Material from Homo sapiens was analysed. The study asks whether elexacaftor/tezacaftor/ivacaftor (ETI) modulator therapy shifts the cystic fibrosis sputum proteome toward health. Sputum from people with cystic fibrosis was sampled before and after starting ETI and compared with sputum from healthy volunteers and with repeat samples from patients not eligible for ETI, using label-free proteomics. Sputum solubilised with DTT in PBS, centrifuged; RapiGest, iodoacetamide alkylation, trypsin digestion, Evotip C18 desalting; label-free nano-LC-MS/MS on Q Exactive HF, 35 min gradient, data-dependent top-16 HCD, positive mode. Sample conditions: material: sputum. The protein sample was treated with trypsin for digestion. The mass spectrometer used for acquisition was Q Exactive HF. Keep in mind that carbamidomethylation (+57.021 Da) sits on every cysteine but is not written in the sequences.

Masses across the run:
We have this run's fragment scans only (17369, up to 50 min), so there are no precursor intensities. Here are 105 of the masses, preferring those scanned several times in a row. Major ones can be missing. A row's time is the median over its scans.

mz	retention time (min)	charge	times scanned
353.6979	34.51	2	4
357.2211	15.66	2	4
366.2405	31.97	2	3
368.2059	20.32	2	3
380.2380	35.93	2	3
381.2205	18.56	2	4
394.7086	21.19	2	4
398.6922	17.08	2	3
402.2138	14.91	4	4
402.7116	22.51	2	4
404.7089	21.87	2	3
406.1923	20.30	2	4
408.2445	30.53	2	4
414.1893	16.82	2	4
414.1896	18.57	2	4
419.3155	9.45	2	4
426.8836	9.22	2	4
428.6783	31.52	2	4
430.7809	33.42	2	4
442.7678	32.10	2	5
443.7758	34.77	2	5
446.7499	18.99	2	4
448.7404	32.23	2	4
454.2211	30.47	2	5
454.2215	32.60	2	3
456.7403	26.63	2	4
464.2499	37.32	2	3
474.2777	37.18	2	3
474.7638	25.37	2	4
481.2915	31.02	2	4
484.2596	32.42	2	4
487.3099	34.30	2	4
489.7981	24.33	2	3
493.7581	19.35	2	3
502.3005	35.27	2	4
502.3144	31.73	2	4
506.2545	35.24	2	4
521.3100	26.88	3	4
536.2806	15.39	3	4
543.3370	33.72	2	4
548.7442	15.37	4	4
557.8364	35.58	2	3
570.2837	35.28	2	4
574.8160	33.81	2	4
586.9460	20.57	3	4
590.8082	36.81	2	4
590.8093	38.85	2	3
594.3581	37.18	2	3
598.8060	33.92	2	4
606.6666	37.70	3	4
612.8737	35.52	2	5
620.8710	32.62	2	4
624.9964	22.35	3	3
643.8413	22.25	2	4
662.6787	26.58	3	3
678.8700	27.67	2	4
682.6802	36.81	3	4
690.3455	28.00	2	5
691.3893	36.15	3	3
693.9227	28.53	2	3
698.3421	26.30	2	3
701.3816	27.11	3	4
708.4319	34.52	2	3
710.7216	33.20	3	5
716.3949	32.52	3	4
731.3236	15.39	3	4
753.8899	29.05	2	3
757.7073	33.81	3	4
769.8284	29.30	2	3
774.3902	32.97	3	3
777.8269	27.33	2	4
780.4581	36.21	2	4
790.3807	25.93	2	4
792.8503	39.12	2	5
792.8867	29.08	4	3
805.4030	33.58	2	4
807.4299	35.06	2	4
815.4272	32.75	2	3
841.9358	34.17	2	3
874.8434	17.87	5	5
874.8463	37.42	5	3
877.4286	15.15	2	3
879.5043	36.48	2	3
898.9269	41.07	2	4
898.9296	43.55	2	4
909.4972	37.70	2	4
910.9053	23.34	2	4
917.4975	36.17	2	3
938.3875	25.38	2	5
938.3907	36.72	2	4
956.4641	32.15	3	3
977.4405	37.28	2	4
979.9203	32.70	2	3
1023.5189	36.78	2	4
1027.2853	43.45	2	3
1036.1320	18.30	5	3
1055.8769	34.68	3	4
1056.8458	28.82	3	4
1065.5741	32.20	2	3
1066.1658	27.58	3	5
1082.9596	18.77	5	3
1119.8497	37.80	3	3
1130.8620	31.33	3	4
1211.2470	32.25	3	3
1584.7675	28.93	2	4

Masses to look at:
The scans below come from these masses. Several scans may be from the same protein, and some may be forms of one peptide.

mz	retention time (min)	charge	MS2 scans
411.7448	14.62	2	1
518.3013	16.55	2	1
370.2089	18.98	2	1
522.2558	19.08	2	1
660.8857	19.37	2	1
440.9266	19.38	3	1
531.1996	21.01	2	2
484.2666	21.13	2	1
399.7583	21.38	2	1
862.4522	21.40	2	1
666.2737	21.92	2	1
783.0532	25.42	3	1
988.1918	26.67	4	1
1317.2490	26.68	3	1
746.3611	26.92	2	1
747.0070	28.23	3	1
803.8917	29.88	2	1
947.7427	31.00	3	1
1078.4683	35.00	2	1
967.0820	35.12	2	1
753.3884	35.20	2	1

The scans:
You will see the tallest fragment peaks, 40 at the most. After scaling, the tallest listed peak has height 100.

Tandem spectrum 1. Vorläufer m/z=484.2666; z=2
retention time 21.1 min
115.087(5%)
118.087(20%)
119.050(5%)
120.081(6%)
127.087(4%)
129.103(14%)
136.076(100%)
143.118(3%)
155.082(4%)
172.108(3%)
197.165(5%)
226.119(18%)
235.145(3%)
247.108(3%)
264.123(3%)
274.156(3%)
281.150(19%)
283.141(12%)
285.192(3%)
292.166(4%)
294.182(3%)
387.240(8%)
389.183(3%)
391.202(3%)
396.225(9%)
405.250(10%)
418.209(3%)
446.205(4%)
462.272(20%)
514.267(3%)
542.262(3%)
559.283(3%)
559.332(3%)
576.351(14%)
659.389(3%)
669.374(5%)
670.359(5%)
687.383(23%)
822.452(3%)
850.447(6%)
Proposed peptide: KYGIPFDK
Estimated probability: 75%
Protein: Lysine-specific demethylase 4A (KDM4A, O75164) (or a close relative), if the peptide is right
Peak assignments: 120.081 = imm F, 129.103 = y1-H2O, 136.076 = imm Y, 274.156 = b2-H2O, 292.166 = b2, 391.202 = y3-H2O, 462.272 = b4, 559.332 = b5

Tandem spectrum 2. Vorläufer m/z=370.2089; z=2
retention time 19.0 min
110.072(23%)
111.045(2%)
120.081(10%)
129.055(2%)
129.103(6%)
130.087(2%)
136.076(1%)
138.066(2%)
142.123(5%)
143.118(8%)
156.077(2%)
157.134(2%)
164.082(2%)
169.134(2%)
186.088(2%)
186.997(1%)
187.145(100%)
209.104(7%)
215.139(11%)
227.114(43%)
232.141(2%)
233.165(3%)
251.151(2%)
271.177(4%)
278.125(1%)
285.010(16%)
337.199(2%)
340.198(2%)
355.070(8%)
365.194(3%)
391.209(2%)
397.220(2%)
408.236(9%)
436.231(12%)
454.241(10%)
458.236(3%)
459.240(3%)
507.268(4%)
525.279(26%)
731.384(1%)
Proposed peptide: TLAGGIHA
Estimated probability: 99%
Protein: Cystatin-D (CST5, P28325)
Peak assignments: 110.072 = imm H, 186.088 = internal AGG, 187.145 = a2, 209.104 = y2-H2O, 215.139 = b2, 227.114 = y2, 251.151 = internal IH, 340.198 = y3, 365.194 = internal GGIH, 397.220 = y4, 454.241 = y5, 525.279 = y6

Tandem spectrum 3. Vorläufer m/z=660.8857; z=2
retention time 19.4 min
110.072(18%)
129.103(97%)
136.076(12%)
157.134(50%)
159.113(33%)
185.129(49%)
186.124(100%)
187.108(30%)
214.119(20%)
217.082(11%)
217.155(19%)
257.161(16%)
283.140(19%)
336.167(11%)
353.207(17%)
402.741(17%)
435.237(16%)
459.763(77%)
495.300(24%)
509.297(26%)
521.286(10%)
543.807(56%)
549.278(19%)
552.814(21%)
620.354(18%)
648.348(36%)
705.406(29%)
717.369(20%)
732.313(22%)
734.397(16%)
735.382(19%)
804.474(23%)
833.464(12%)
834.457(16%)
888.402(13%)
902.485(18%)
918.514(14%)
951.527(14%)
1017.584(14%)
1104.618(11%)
Proposed peptide: LAGKPTHVNVSVV
Estimated probability: 99%
Protein: Isoform 1 of Immunoglobulin heavy constant alpha 1 (IGHA1, P01876-1) (or a close relative)
Peak assignments: 110.072 = imm H, 157.134 = a2, 159.113 = internal VS-CO, 185.129 = b2, 186.124 = internal GK, 187.108 = internal VS, 214.119 = internal VN, 217.155 = y2, 257.161 = internal AGK, 336.167 = internal PTH, 353.207 = b7++, 402.741 = b8++, 435.237 = internal PTHV, 459.763 = b9++, 509.297 = b10++, 543.807 = b11-H2O++, 549.278 = internal PTHVN, 552.814 = b11++, 648.348 = internal PTHVNV, 705.406 = b7, 804.474 = b8, 918.514 = b9, 951.527 = y9, 1017.584 = b10, 1104.618 = b11

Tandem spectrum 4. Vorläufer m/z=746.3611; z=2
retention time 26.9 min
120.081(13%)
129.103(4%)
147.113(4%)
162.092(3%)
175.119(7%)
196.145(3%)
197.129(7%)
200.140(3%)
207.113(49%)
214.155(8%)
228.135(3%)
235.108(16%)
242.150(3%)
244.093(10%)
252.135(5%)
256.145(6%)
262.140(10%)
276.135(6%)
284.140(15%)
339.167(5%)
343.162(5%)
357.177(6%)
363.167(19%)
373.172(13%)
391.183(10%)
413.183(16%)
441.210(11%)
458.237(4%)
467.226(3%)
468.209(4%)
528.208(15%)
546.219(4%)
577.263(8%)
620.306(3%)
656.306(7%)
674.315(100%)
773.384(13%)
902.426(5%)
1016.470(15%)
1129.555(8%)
Proposed peptide: SFQINEVPWEDK
Estimated probability: 99%
Protein: Cystatin-D (CST5, P28325)
Peak assignments: 120.081 = imm F, 129.103 = y1-H2O, 147.113 = y1, 197.129 = internal VP, 200.140 = internal IN-CO, 207.113 = a2, 214.155 = internal QI-CO, 228.135 = internal IN, 235.108 = b2, 242.150 = internal QI, 244.093 = internal NE, 256.145 = internal PW-CO, 262.140 = y2, 276.135 = internal FQ, 284.140 = internal PW, 339.167 = internal INE-H2O, 343.162 = internal NEV, 357.177 = internal INE, 363.167 = b3, 373.172 = y3-H2O, 391.183 = y3, 413.183 = internal PWE, 458.237 = b4-H2O, 528.208 = internal PWED, 577.263 = y4, 620.306 = y10-H2O++, 656.306 = y5-H2O, 674.315 = y5, 773.384 = y6, 902.426 = y7, 1016.470 = y8, 1129.555 = y9

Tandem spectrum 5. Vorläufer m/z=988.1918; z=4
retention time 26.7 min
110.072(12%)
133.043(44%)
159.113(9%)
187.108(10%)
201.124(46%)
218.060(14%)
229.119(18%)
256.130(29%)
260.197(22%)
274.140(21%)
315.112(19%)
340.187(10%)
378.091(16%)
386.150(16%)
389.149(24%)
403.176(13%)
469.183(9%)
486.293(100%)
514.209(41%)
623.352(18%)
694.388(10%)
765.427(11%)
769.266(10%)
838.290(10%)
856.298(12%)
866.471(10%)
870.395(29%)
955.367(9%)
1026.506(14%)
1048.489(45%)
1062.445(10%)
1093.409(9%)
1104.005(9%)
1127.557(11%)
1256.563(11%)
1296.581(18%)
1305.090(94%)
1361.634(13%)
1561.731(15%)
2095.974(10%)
Proposed peptide: DLCGCYSVSSVLPGCAQPWNHGETFTCTAAHPELK
Estimated probability: 99%
Protein: Immunoglobulin alpha-2 heavy chain (P0DOX2) (or a close relative)
Peak assignments: 110.072 = imm H, 133.043 = imm C(cam), 159.113 = internal SV-CO, 187.108 = internal SV, 201.124 = a2, 218.060 = internal CG, 229.119 = b2, 256.130 = internal SVS-H2O, 260.197 = y2, 274.140 = internal SVS, 315.112 = internal PGC, 340.187 = internal PEL, 378.091 = internal CGC, 386.150 = internal PGCA, 389.149 = b3, 486.293 = y4, 514.209 = internal PGCAQ, 623.352 = y5, 694.388 = y6, 765.427 = y7, 769.266 = b6, 838.290 = b7-H2O, 856.298 = b7, 866.471 = y8, 870.395 = y23+++, 955.367 = b8, 1026.506 = y9, 1048.489 = y18++, 1104.005 = y19-NH3++, 1127.557 = y10, 1256.563 = y22++, 1296.581 = y23-NH3++, 1305.090 = y23++, 1361.634 = y24++, 1561.731 = y14, 2095.974 = y18

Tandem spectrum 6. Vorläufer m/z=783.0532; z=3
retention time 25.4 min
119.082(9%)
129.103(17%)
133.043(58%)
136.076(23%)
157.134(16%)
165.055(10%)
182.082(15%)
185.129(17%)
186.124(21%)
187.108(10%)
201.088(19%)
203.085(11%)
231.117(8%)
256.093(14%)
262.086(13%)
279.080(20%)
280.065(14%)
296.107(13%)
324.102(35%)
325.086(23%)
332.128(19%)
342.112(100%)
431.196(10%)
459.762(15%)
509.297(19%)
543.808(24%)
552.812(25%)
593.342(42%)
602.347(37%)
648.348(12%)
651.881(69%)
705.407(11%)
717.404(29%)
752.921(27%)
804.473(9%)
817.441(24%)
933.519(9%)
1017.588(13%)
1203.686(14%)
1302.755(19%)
Relative to scan 3, the neutral mass is about 1026.38 Da heavier. Shared peaks include that scan's b2, b7, b8, b9++, b10, b10++ and b11++.
Proposed peptide: LAGKPTHVNVSVVMAEVDGTCY
Estimated probability: 99%
Protein: Isoform 1 of Immunoglobulin heavy constant alpha 1 (IGHA1, P01876-1)
Peak assignments: 133.043 = imm C(cam), 136.076 = imm Y, 157.134 = a2, 182.082 = y1, 185.129 = b2, 186.124 = internal GK, 187.108 = internal VS, 201.088 = internal AE, 203.085 = internal MA, 231.117 = internal VM, 262.086 = internal TC, 324.102 = y2-H2O, 332.128 = internal MAE, 342.112 = y2, 431.196 = internal VMAE, 459.762 = b9++, 509.297 = b10++, 543.808 = b11-H2O++, 552.812 = b11++, 593.342 = b12-H2O++, 602.347 = b12++, 648.348 = internal PTHVNV, 651.881 = b13++, 705.407 = b7, 717.404 = b14++, 752.921 = b15++, 804.473 = b8, 817.441 = b16++, 1017.588 = b10, 1203.686 = b12, 1302.755 = b13

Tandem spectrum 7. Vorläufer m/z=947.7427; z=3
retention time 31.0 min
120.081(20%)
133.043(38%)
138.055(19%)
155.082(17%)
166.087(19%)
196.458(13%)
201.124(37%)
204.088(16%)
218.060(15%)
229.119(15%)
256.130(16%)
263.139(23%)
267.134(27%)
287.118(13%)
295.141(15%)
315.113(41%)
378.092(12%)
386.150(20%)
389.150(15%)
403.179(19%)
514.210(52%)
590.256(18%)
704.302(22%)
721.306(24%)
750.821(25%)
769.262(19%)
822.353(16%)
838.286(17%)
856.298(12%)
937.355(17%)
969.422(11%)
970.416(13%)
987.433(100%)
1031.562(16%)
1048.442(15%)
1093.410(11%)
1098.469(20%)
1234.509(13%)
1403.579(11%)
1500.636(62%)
Relative to scan 5, the neutral mass is about 1108.53 Da lighter. Shared peaks include that scan's b2, b3, b6 and b7. Moved by the same mass, divided by the ion's charge: that scan's y18 to 987.433 (y8 here), y23++ to 750.821 (y13++ here).
Proposed peptide: DLCGCYSVSSVLPGCAQPWNHGETF
Estimated probability: 90%
Protein: Immunoglobulin alpha-2 heavy chain (P0DOX2) (or a close relative)
Peak assignments: 120.081 = imm F, 133.043 = imm C(cam), 155.082 = internal PG, 166.087 = y1, 201.124 = a2, 218.060 = internal CG, 229.119 = b2, 267.134 = y2, 315.113 = internal PGC, 378.092 = internal CGC, 386.150 = internal PGCA, 389.150 = b3, 514.210 = internal PGCAQ, 590.256 = y5, 704.302 = y6, 721.306 = internal PWNHGE, 750.821 = y13++, 769.262 = b6, 838.286 = b7-H2O, 856.298 = b7, 937.355 = b8-H2O, 969.422 = y8-H2O, 970.416 = y8-NH3, 987.433 = y8, 1098.469 = y9-NH3, 1403.579 = y12, 1500.636 = y13

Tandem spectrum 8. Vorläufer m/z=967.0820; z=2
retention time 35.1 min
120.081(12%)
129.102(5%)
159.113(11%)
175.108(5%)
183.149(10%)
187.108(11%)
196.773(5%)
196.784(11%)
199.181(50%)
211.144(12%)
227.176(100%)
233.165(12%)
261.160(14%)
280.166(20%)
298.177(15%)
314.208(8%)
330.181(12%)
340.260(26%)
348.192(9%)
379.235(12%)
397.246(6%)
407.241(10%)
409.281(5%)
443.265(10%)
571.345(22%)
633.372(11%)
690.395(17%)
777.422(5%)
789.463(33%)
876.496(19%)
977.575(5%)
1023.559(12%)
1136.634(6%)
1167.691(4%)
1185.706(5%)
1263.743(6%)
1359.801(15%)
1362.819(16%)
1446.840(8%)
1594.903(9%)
Proposed peptide: LLLFSPSVVHLGVPLSVGV
Estimated probability: 90%
Protein: Complement C4-A (C4A, P0C0L4) (or a close relative)
Peak assignments: 120.081 = imm F, 159.113 = internal SV-CO, 175.108 = y2, 183.149 = internal PL-CO, 187.108 = internal SV, 199.181 = a2, 211.144 = internal PL, 227.176 = b2, 233.165 = internal LF-CO, 261.160 = internal LF, 280.166 = internal PLS-H2O, 298.177 = internal PLS, 330.181 = internal LFS-H2O, 340.260 = b3, 348.192 = internal LFS, 397.246 = internal VPLS, 407.241 = internal VHLG, 571.345 = y6, 633.372 = internal PSVVHL, 977.575 = y10, 1263.743 = b12, 1359.801 = y14, 1362.819 = b13, 1446.840 = y15

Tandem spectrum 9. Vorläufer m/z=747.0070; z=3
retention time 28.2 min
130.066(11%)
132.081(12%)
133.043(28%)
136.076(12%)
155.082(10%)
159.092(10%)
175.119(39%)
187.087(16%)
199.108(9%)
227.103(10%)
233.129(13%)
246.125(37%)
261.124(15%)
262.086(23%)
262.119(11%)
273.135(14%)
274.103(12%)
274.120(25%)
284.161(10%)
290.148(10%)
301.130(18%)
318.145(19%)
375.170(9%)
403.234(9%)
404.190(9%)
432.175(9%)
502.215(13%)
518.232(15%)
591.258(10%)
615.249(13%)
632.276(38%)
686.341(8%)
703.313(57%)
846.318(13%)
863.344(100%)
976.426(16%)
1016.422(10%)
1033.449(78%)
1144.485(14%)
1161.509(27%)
Proposed peptide: SWGPYITCIQGLCANNNDR
Estimated probability: 99%
Protein: Transcobalamin-1 (TCN1, P20061)
Peak assignments: 133.043 = imm C(cam), 136.076 = imm Y, 155.082 = internal GP, 159.092 = imm W, 175.119 = y1, 233.129 = internal PY-CO, 246.125 = a2, 261.124 = internal PY, 262.086 = internal TC, 274.120 = b2, 290.148 = y2, 318.145 = internal GPY, 375.170 = internal ITC, 404.190 = y3, 432.175 = y7++, 518.232 = y4, 591.258 = b5, 615.249 = y5-NH3, 632.276 = y5, 703.313 = y6, 846.318 = y7-NH3, 863.344 = y7, 976.426 = y8, 1016.422 = y9-NH3, 1033.449 = y9, 1144.485 = y10-NH3, 1161.509 = y10

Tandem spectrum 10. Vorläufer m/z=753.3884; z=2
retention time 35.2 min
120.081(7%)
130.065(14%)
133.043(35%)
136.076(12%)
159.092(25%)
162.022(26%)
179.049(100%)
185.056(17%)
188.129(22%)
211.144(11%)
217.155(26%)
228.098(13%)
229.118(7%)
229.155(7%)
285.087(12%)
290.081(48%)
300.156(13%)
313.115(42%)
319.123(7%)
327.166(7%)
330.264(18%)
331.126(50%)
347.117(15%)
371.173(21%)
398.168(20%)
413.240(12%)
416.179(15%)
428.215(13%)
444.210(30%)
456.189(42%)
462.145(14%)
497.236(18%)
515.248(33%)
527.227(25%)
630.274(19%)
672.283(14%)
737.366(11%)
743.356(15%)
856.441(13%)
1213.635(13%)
Proposed peptide: DSQIADILSTSGTVV
Estimated probability: 99%
Protein: Syntenin-1 (SDCBP, O00560)
Peak assignments: 185.056 = b2-H2O, 217.155 = y2, 300.156 = internal IAD, 313.115 = b3-H2O, 331.126 = b3, 413.240 = internal IADI, 428.215 = internal QIAD, 444.210 = b4, 497.236 = b5-H2O, 515.248 = b5, 630.274 = b6, 743.356 = b7, 856.441 = b8

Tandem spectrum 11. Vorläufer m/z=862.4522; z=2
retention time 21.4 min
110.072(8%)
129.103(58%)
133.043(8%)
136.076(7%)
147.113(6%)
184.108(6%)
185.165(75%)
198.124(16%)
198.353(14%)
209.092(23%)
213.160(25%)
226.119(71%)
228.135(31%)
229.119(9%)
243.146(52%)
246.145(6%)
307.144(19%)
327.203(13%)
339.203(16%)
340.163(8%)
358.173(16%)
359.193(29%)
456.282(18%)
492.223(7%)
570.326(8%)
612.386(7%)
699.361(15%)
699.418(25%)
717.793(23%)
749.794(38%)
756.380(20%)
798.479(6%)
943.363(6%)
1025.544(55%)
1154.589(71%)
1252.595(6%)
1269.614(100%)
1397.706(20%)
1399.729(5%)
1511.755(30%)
Proposed peptide: VINKDEYYSRPLQV
Estimated probability: 99%
Protein: Cystatin-D (CST5, P28325)
Peak assignments: 136.076 = imm Y, 185.165 = a2, 213.160 = b2, 228.135 = y2-H2O, 229.119 = y2-NH3, 243.146 = internal NK, 246.145 = y2, 327.203 = b3, 339.203 = internal PLQ, 358.173 = internal NKD, 456.282 = y4, 570.326 = b5, 612.386 = y5, 699.361 = b6, 699.418 = y6, 756.380 = y12++, 1025.544 = y8, 1154.589 = y9, 1252.595 = y10-NH3, 1269.614 = y10, 1397.706 = y11, 1511.755 = y12

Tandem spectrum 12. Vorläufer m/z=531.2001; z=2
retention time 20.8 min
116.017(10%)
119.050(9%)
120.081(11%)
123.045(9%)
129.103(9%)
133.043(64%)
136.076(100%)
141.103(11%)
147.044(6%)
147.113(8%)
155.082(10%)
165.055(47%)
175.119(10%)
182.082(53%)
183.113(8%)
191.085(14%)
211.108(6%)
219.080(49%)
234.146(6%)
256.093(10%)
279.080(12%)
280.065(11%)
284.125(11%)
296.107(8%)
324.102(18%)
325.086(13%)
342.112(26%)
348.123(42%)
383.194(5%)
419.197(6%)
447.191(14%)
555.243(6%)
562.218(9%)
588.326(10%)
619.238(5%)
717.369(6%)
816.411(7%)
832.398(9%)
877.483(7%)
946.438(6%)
Proposed peptide: M[Oxidation]AEVDGTCY
Estimated probability: 99%
Protein: Isoform 1 of Immunoglobulin heavy constant alpha 1 (IGHA1, P01876-1)
Peak assignments: 133.043 = imm C(cam), 136.076 = imm Y, 155.082 = b2-CH4SO, 182.082 = y1, 191.085 = a2, 219.080 = b2, 284.125 = b3-CH4SO, 324.102 = y2-H2O, 342.112 = y2, 348.123 = b3, 383.194 = b4-CH4SO, 419.197 = a4, 447.191 = b4, 555.243 = b6-CH4SO, 562.218 = b5, 619.238 = b6

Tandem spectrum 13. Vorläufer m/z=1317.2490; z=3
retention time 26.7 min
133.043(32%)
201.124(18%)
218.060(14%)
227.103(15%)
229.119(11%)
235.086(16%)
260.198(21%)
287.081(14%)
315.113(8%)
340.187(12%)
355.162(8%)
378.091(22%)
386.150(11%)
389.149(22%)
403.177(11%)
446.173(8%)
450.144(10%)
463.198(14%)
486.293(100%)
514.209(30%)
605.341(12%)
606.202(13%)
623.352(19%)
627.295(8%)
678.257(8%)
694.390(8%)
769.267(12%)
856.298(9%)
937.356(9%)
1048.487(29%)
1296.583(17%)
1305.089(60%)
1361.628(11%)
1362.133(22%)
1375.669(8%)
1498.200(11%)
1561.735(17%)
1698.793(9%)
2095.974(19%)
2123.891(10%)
The same neutral mass as scan 5, in a different charge state and at about the same time. Recurring here: scan 5's y4, y5, y6, y14, y18, y18++, y23++ and y24++.
Proposed peptide: DLCGCYSVSSVLPGCAQPWNHGETFTCTAAHPELK
Estimated probability: 99%
Protein: Immunoglobulin alpha-2 heavy chain (P0DOX2) (or a close relative)
Peak assignments: 133.043 = imm C(cam), 201.124 = a2, 218.060 = internal CG, 227.103 = internal PE, 229.119 = b2, 260.198 = y2, 315.113 = internal PGC, 340.187 = internal PEL, 378.091 = internal CGC, 386.150 = internal PGCA, 389.149 = b3, 446.173 = b4, 486.293 = y4, 514.209 = internal PGCAQ, 605.341 = y5-H2O, 606.202 = b5, 623.352 = y5, 694.390 = y6, 769.267 = b6, 856.298 = b7, 937.356 = b8-H2O, 1048.487 = y18++, 1296.583 = y23-NH3++, 1305.089 = y23++, 1361.628 = y24++, 1362.133 = y24++ isotope, 1375.669 = y12, 1498.200 = y27++, 1561.735 = y14, 1698.793 = y15, 2095.974 = y18

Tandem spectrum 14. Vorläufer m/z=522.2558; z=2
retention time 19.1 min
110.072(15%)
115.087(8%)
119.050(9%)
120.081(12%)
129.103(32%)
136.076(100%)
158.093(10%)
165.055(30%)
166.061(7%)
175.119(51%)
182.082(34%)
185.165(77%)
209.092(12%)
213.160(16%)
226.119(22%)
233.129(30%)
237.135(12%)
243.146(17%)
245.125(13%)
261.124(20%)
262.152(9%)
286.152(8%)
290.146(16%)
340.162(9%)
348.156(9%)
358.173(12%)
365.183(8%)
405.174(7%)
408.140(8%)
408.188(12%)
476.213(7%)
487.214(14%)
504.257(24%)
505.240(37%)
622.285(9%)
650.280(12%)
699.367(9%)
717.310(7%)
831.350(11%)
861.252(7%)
Compared with scan 11, the neutral mass is about 680.39 Da lighter. Recurring here: that scan's b2 and b6. Shifted by that mass: scan 11's y11 to 717.310 (y5 here), y12 to 831.350 (y6 here).
Proposed peptide: VINKDEYY
Estimated probability: 75%
Protein: Cystatin-D (CST5, P28325), if the peptide is right
Peak assignments: 136.076 = imm Y, 182.082 = y1, 185.165 = a2, 213.160 = b2, 358.173 = internal NKD, 408.140 = internal DEY, 487.214 = internal NKDE, 699.367 = b6, 717.310 = y5, 831.350 = y6

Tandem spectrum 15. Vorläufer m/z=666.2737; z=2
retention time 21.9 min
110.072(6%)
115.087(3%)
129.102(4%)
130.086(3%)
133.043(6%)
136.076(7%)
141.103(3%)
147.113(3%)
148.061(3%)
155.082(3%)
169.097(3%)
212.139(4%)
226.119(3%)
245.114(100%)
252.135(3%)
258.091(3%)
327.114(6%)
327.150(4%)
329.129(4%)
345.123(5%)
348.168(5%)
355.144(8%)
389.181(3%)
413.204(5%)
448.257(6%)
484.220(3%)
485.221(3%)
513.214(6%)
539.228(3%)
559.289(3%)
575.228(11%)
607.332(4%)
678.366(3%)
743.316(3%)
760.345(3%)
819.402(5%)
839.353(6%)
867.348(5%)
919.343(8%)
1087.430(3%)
Proposed peptide: YGPPCPSCPAPE
Estimated probability: 65%
Protein: Immunoglobulin heavy constant gamma 4 (IGHG4, P01861), if the peptide is right
Peak assignments: 133.043 = imm C(cam), 136.076 = imm Y, 141.103 = internal PA-CO, 148.061 = y1, 155.082 = internal GP, 169.097 = internal PA, 245.114 = y2, 252.135 = internal GPP, 258.091 = internal PC, 327.114 = internal CPS-H2O, 329.129 = internal CPA, 345.123 = internal CPS, 355.144 = internal PPC, 413.204 = y4, 513.214 = internal PSCPA, 539.228 = internal PPCPS, 575.228 = b5, 919.343 = b8, 1087.430 = b10

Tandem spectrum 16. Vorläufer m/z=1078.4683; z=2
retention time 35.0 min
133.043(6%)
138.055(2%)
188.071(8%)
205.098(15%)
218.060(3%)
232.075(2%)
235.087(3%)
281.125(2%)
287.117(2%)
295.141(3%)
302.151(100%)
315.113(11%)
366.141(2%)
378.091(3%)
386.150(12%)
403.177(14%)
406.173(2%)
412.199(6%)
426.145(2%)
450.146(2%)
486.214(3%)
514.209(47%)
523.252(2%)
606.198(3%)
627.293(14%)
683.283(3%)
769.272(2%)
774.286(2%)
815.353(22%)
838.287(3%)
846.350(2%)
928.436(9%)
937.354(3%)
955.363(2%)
Relative to scan 7, the neutral mass is about 685.28 Da lighter. Shared peaks include that scan's b6. Shifted by that mass: scan 7's y8 to 302.151 (y2 here), y13 to 815.353 (y7 here).
Proposed peptide: DLCGCYSVSSVLPGCAQPW
Estimated probability: 90%
Protein: Immunoglobulin alpha-2 heavy chain (P0DOX2) (or a close relative)
Peak assignments: 133.043 = imm C(cam), 205.098 = y1, 218.060 = internal CG, 232.075 = internal CA, 302.151 = y2, 315.113 = internal PGC, 378.091 = internal CGC, 386.150 = internal PGCA, 412.199 = y3-H2O, 514.209 = internal PGCAQ, 606.198 = b5, 769.272 = b6, 815.353 = y7, 838.287 = b7-H2O, 928.436 = y8, 937.354 = b8-H2O, 955.363 = b8

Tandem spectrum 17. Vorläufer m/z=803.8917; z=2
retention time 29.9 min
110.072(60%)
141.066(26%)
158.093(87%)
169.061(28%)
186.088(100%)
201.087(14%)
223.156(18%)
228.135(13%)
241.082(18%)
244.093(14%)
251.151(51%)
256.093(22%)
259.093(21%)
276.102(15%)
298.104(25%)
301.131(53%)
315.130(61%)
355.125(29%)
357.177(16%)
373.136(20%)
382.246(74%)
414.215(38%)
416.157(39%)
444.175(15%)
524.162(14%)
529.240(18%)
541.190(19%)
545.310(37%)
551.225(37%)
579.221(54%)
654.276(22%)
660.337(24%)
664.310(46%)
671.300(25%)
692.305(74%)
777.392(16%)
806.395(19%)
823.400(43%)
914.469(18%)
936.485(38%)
Proposed peptide: NAEENLIYDYHLI
Estimated probability: 99%
Protein: Transcobalamin-1 (TCN1, P20061)
Peak assignments: 110.072 = imm H, 158.093 = a2, 169.061 = b2-NH3, 186.088 = b2, 201.087 = internal AE, 223.156 = internal HL-CO, 228.135 = internal NL, 241.082 = internal EE-H2O, 244.093 = internal EN, 251.151 = internal HL, 259.093 = internal EE, 298.104 = b3-NH3, 301.131 = internal YH, 315.130 = b3, 355.125 = internal EEN-H2O, 357.177 = internal ENL, 373.136 = internal EEN, 382.246 = y3, 414.215 = internal YHL, 416.157 = internal DYH, 444.175 = b4, 529.240 = internal DYHL, 541.190 = b5-NH3, 545.310 = y4, 579.221 = internal YDYH, 654.276 = b6-NH3, 660.337 = y5, 671.300 = b6, 823.400 = y6, 936.485 = y7

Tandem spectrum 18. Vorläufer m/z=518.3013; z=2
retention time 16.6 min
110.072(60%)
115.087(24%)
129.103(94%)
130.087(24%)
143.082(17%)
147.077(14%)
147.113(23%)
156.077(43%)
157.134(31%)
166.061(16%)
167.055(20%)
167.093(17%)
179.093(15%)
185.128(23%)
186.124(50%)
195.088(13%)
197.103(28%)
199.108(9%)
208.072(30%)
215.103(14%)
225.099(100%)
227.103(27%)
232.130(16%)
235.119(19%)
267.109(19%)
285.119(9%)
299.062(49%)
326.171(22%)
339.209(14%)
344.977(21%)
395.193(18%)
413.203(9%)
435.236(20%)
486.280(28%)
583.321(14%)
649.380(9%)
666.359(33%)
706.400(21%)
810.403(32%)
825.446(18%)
Proposed peptide: LAGKPTHVNV
Estimated probability: 40%
Protein: Isoform 1 of Immunoglobulin heavy constant alpha 1 (IGHA1, P01876-1) (or a close relative), if the peptide is right
Peak assignments: 110.072 = imm H, 157.134 = a2, 185.128 = b2, 215.103 = y2-NH3, 232.130 = y2, 666.359 = y6

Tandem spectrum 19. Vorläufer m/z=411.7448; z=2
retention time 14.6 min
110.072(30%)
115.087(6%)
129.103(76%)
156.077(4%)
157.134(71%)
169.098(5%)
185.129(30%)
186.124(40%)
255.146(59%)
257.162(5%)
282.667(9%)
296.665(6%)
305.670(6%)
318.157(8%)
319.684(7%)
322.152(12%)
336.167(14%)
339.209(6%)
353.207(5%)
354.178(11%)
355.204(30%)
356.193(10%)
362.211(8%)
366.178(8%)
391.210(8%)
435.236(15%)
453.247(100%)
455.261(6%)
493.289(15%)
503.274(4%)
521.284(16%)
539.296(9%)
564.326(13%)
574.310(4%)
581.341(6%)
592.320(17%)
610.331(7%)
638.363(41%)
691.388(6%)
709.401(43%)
Compared with scan 3, this peptide measures about 498.28 Da lighter. Shared peaks include that scan's b2 and b7++. Moved by the same mass: scan 3's y9 to 453.247 (y4 here).
Proposed peptide: LAGKPTHV
Estimated probability: 99%
Protein: Isoform 1 of Immunoglobulin heavy constant alpha 1 (IGHA1, P01876-1) (or a close relative)
Peak assignments: 110.072 = imm H, 157.134 = a2, 185.129 = b2, 186.124 = internal GK, 255.146 = y2, 257.162 = internal AGK, 318.157 = internal PTH-H2O, 319.684 = y6++, 336.167 = internal PTH, 353.207 = b7++, 355.204 = y7++, 356.193 = y3, 435.236 = y4-H2O, 453.247 = y4, 581.341 = y5, 638.363 = y6, 691.388 = y7-H2O, 709.401 = y7

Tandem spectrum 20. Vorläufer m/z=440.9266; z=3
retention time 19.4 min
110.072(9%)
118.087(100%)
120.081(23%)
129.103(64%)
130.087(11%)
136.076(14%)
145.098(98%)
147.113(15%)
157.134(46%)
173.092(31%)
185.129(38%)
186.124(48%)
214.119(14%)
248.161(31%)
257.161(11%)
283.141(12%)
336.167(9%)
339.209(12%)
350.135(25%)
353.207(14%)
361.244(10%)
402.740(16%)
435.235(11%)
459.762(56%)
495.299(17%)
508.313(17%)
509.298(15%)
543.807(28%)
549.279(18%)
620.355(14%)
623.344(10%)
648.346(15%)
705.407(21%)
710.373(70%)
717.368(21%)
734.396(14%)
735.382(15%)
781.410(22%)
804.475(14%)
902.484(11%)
The same neutral mass as scan 3, at another charge and at about the same time. The peaks in common include that scan's b2, b7, b7++, b8, b8++, b9++ and b10++.
Proposed peptide: LAGKPTHVNVSVV
Estimated probability: 99%
Protein: Isoform 1 of Immunoglobulin heavy constant alpha 1 (IGHA1, P01876-1) (or a close relative)
Peak assignments: 110.072 = imm H, 118.087 = y1, 157.134 = a2, 185.129 = b2, 257.161 = internal AGK, 336.167 = internal PTH, 353.207 = b7++, 402.740 = b8++, 435.235 = internal PTHV, 459.762 = b9++, 509.298 = b10++, 543.807 = b11-H2O++, 549.279 = internal PTHVN, 648.346 = internal PTHVNV, 705.407 = b7, 804.475 = b8

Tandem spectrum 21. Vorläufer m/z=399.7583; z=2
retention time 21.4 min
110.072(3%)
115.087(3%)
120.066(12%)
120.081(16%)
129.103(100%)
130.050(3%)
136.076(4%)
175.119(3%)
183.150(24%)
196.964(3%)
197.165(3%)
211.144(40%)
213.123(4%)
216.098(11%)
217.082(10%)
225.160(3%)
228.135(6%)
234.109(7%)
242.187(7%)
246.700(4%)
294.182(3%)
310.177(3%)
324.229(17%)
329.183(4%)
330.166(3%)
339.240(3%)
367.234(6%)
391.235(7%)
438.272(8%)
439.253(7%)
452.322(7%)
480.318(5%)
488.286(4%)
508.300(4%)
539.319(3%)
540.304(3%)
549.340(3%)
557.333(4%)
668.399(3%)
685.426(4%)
Proposed peptide: LKPLLNT
Estimated probability: 99%
Protein: Transcobalamin-1 (TCN1, P20061) (or a close relative)
Peak assignments: 120.066 = y1, 216.098 = y2-H2O, 217.082 = y2-NH3, 225.160 = b2-NH3, 234.109 = y2, 242.187 = b2, 324.229 = internal PLL, 329.183 = y3-H2O, 330.166 = y3-NH3, 339.240 = b3, 438.272 = internal PLLN, 452.322 = b4, 539.319 = y5-H2O, 540.304 = y5-NH3, 557.333 = y5, 668.399 = y6-NH3, 685.426 = y6

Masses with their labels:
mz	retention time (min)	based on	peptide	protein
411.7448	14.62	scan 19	LAGKPTHV	IGHA1 (or a close relative)
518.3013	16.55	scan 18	LAGKPTHVNV (only a guess)	IGHA1 (or a close relative), if the peptide is right
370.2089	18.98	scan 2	TLAGGIHA	CST5
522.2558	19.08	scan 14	VINKDEYY (uncertain)	CST5, if the peptide is right
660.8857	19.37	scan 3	LAGKPTHVNVSVV	IGHA1 (or a close relative)
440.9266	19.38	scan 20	LAGKPTHVNVSVV	IGHA1 (or a close relative)
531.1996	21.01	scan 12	M[Oxidation]AEVDGTCY	IGHA1
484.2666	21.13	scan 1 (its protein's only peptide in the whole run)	KYGIPFDK (uncertain)	KDM4A (or a close relative), if the peptide is right (rests on one peptide)
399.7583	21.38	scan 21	LKPLLNT	TCN1 (or a close relative)
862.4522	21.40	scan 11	VINKDEYYSRPLQV	CST5
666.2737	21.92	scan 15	YGPPCPSCPAPE (uncertain)	IGHG4, if the peptide is right
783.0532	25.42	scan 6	LAGKPTHVNVSVVMAEVDGTCY	IGHA1
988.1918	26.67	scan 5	DLCGCYSVSSVLPGCAQPWNHGETFTCTAAHPELK	Immunoglobulin alpha-2 heavy chain (P0DOX2) (or a close relative)
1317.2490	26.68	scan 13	DLCGCYSVSSVLPGCAQPWNHGETFTCTAAHPELK	Immunoglobulin alpha-2 heavy chain (P0DOX2) (or a close relative)
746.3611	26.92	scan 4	SFQINEVPWEDK	CST5
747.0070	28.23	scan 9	SWGPYITCIQGLCANNNDR	TCN1
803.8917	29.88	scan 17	NAEENLIYDYHLI	TCN1
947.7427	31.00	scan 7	DLCGCYSVSSVLPGCAQPWNHGETF	Immunoglobulin alpha-2 heavy chain (P0DOX2) (or a close relative)
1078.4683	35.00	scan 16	DLCGCYSVSSVLPGCAQPW	Immunoglobulin alpha-2 heavy chain (P0DOX2) (or a close relative)
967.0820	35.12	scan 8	LLLFSPSVVHLGVPLSVGV	C4A (or a close relative)
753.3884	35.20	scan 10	DSQIADILSTSGTVV	SDCBP

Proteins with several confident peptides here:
- Scans 2, 4 and 11: 3 peptides of Cystatin-D (CST5, P28325). These scans cover residues 29-36, 58-71 and 120-131 of its 142 residues. Scan 14 may belong here too.
- Scans 3, 6, 12, 19 and 20: 4 peptides of Isoform 1 of Immunoglobulin heavy constant alpha 1 (IGHA1, P01876-1). These scans cover residues 332-353 of its 353 residues. 2 of the peptides could also come from a close relative. Scan 18 may belong here too.
- Scans 5, 7, 13 and 16: 3 peptides of Immunoglobulin alpha-2 heavy chain (P0DOX2). These scans cover residues 280-314 of its 455 residues. Each could also come from a close relative.
- Scans 9, 17 and 21: 3 peptides of Transcobalamin-1 (TCN1, P20061). These scans cover residues 36-42, 107-119 and 381-399 of its 433 residues. 1 of the peptides could also come from a close relative.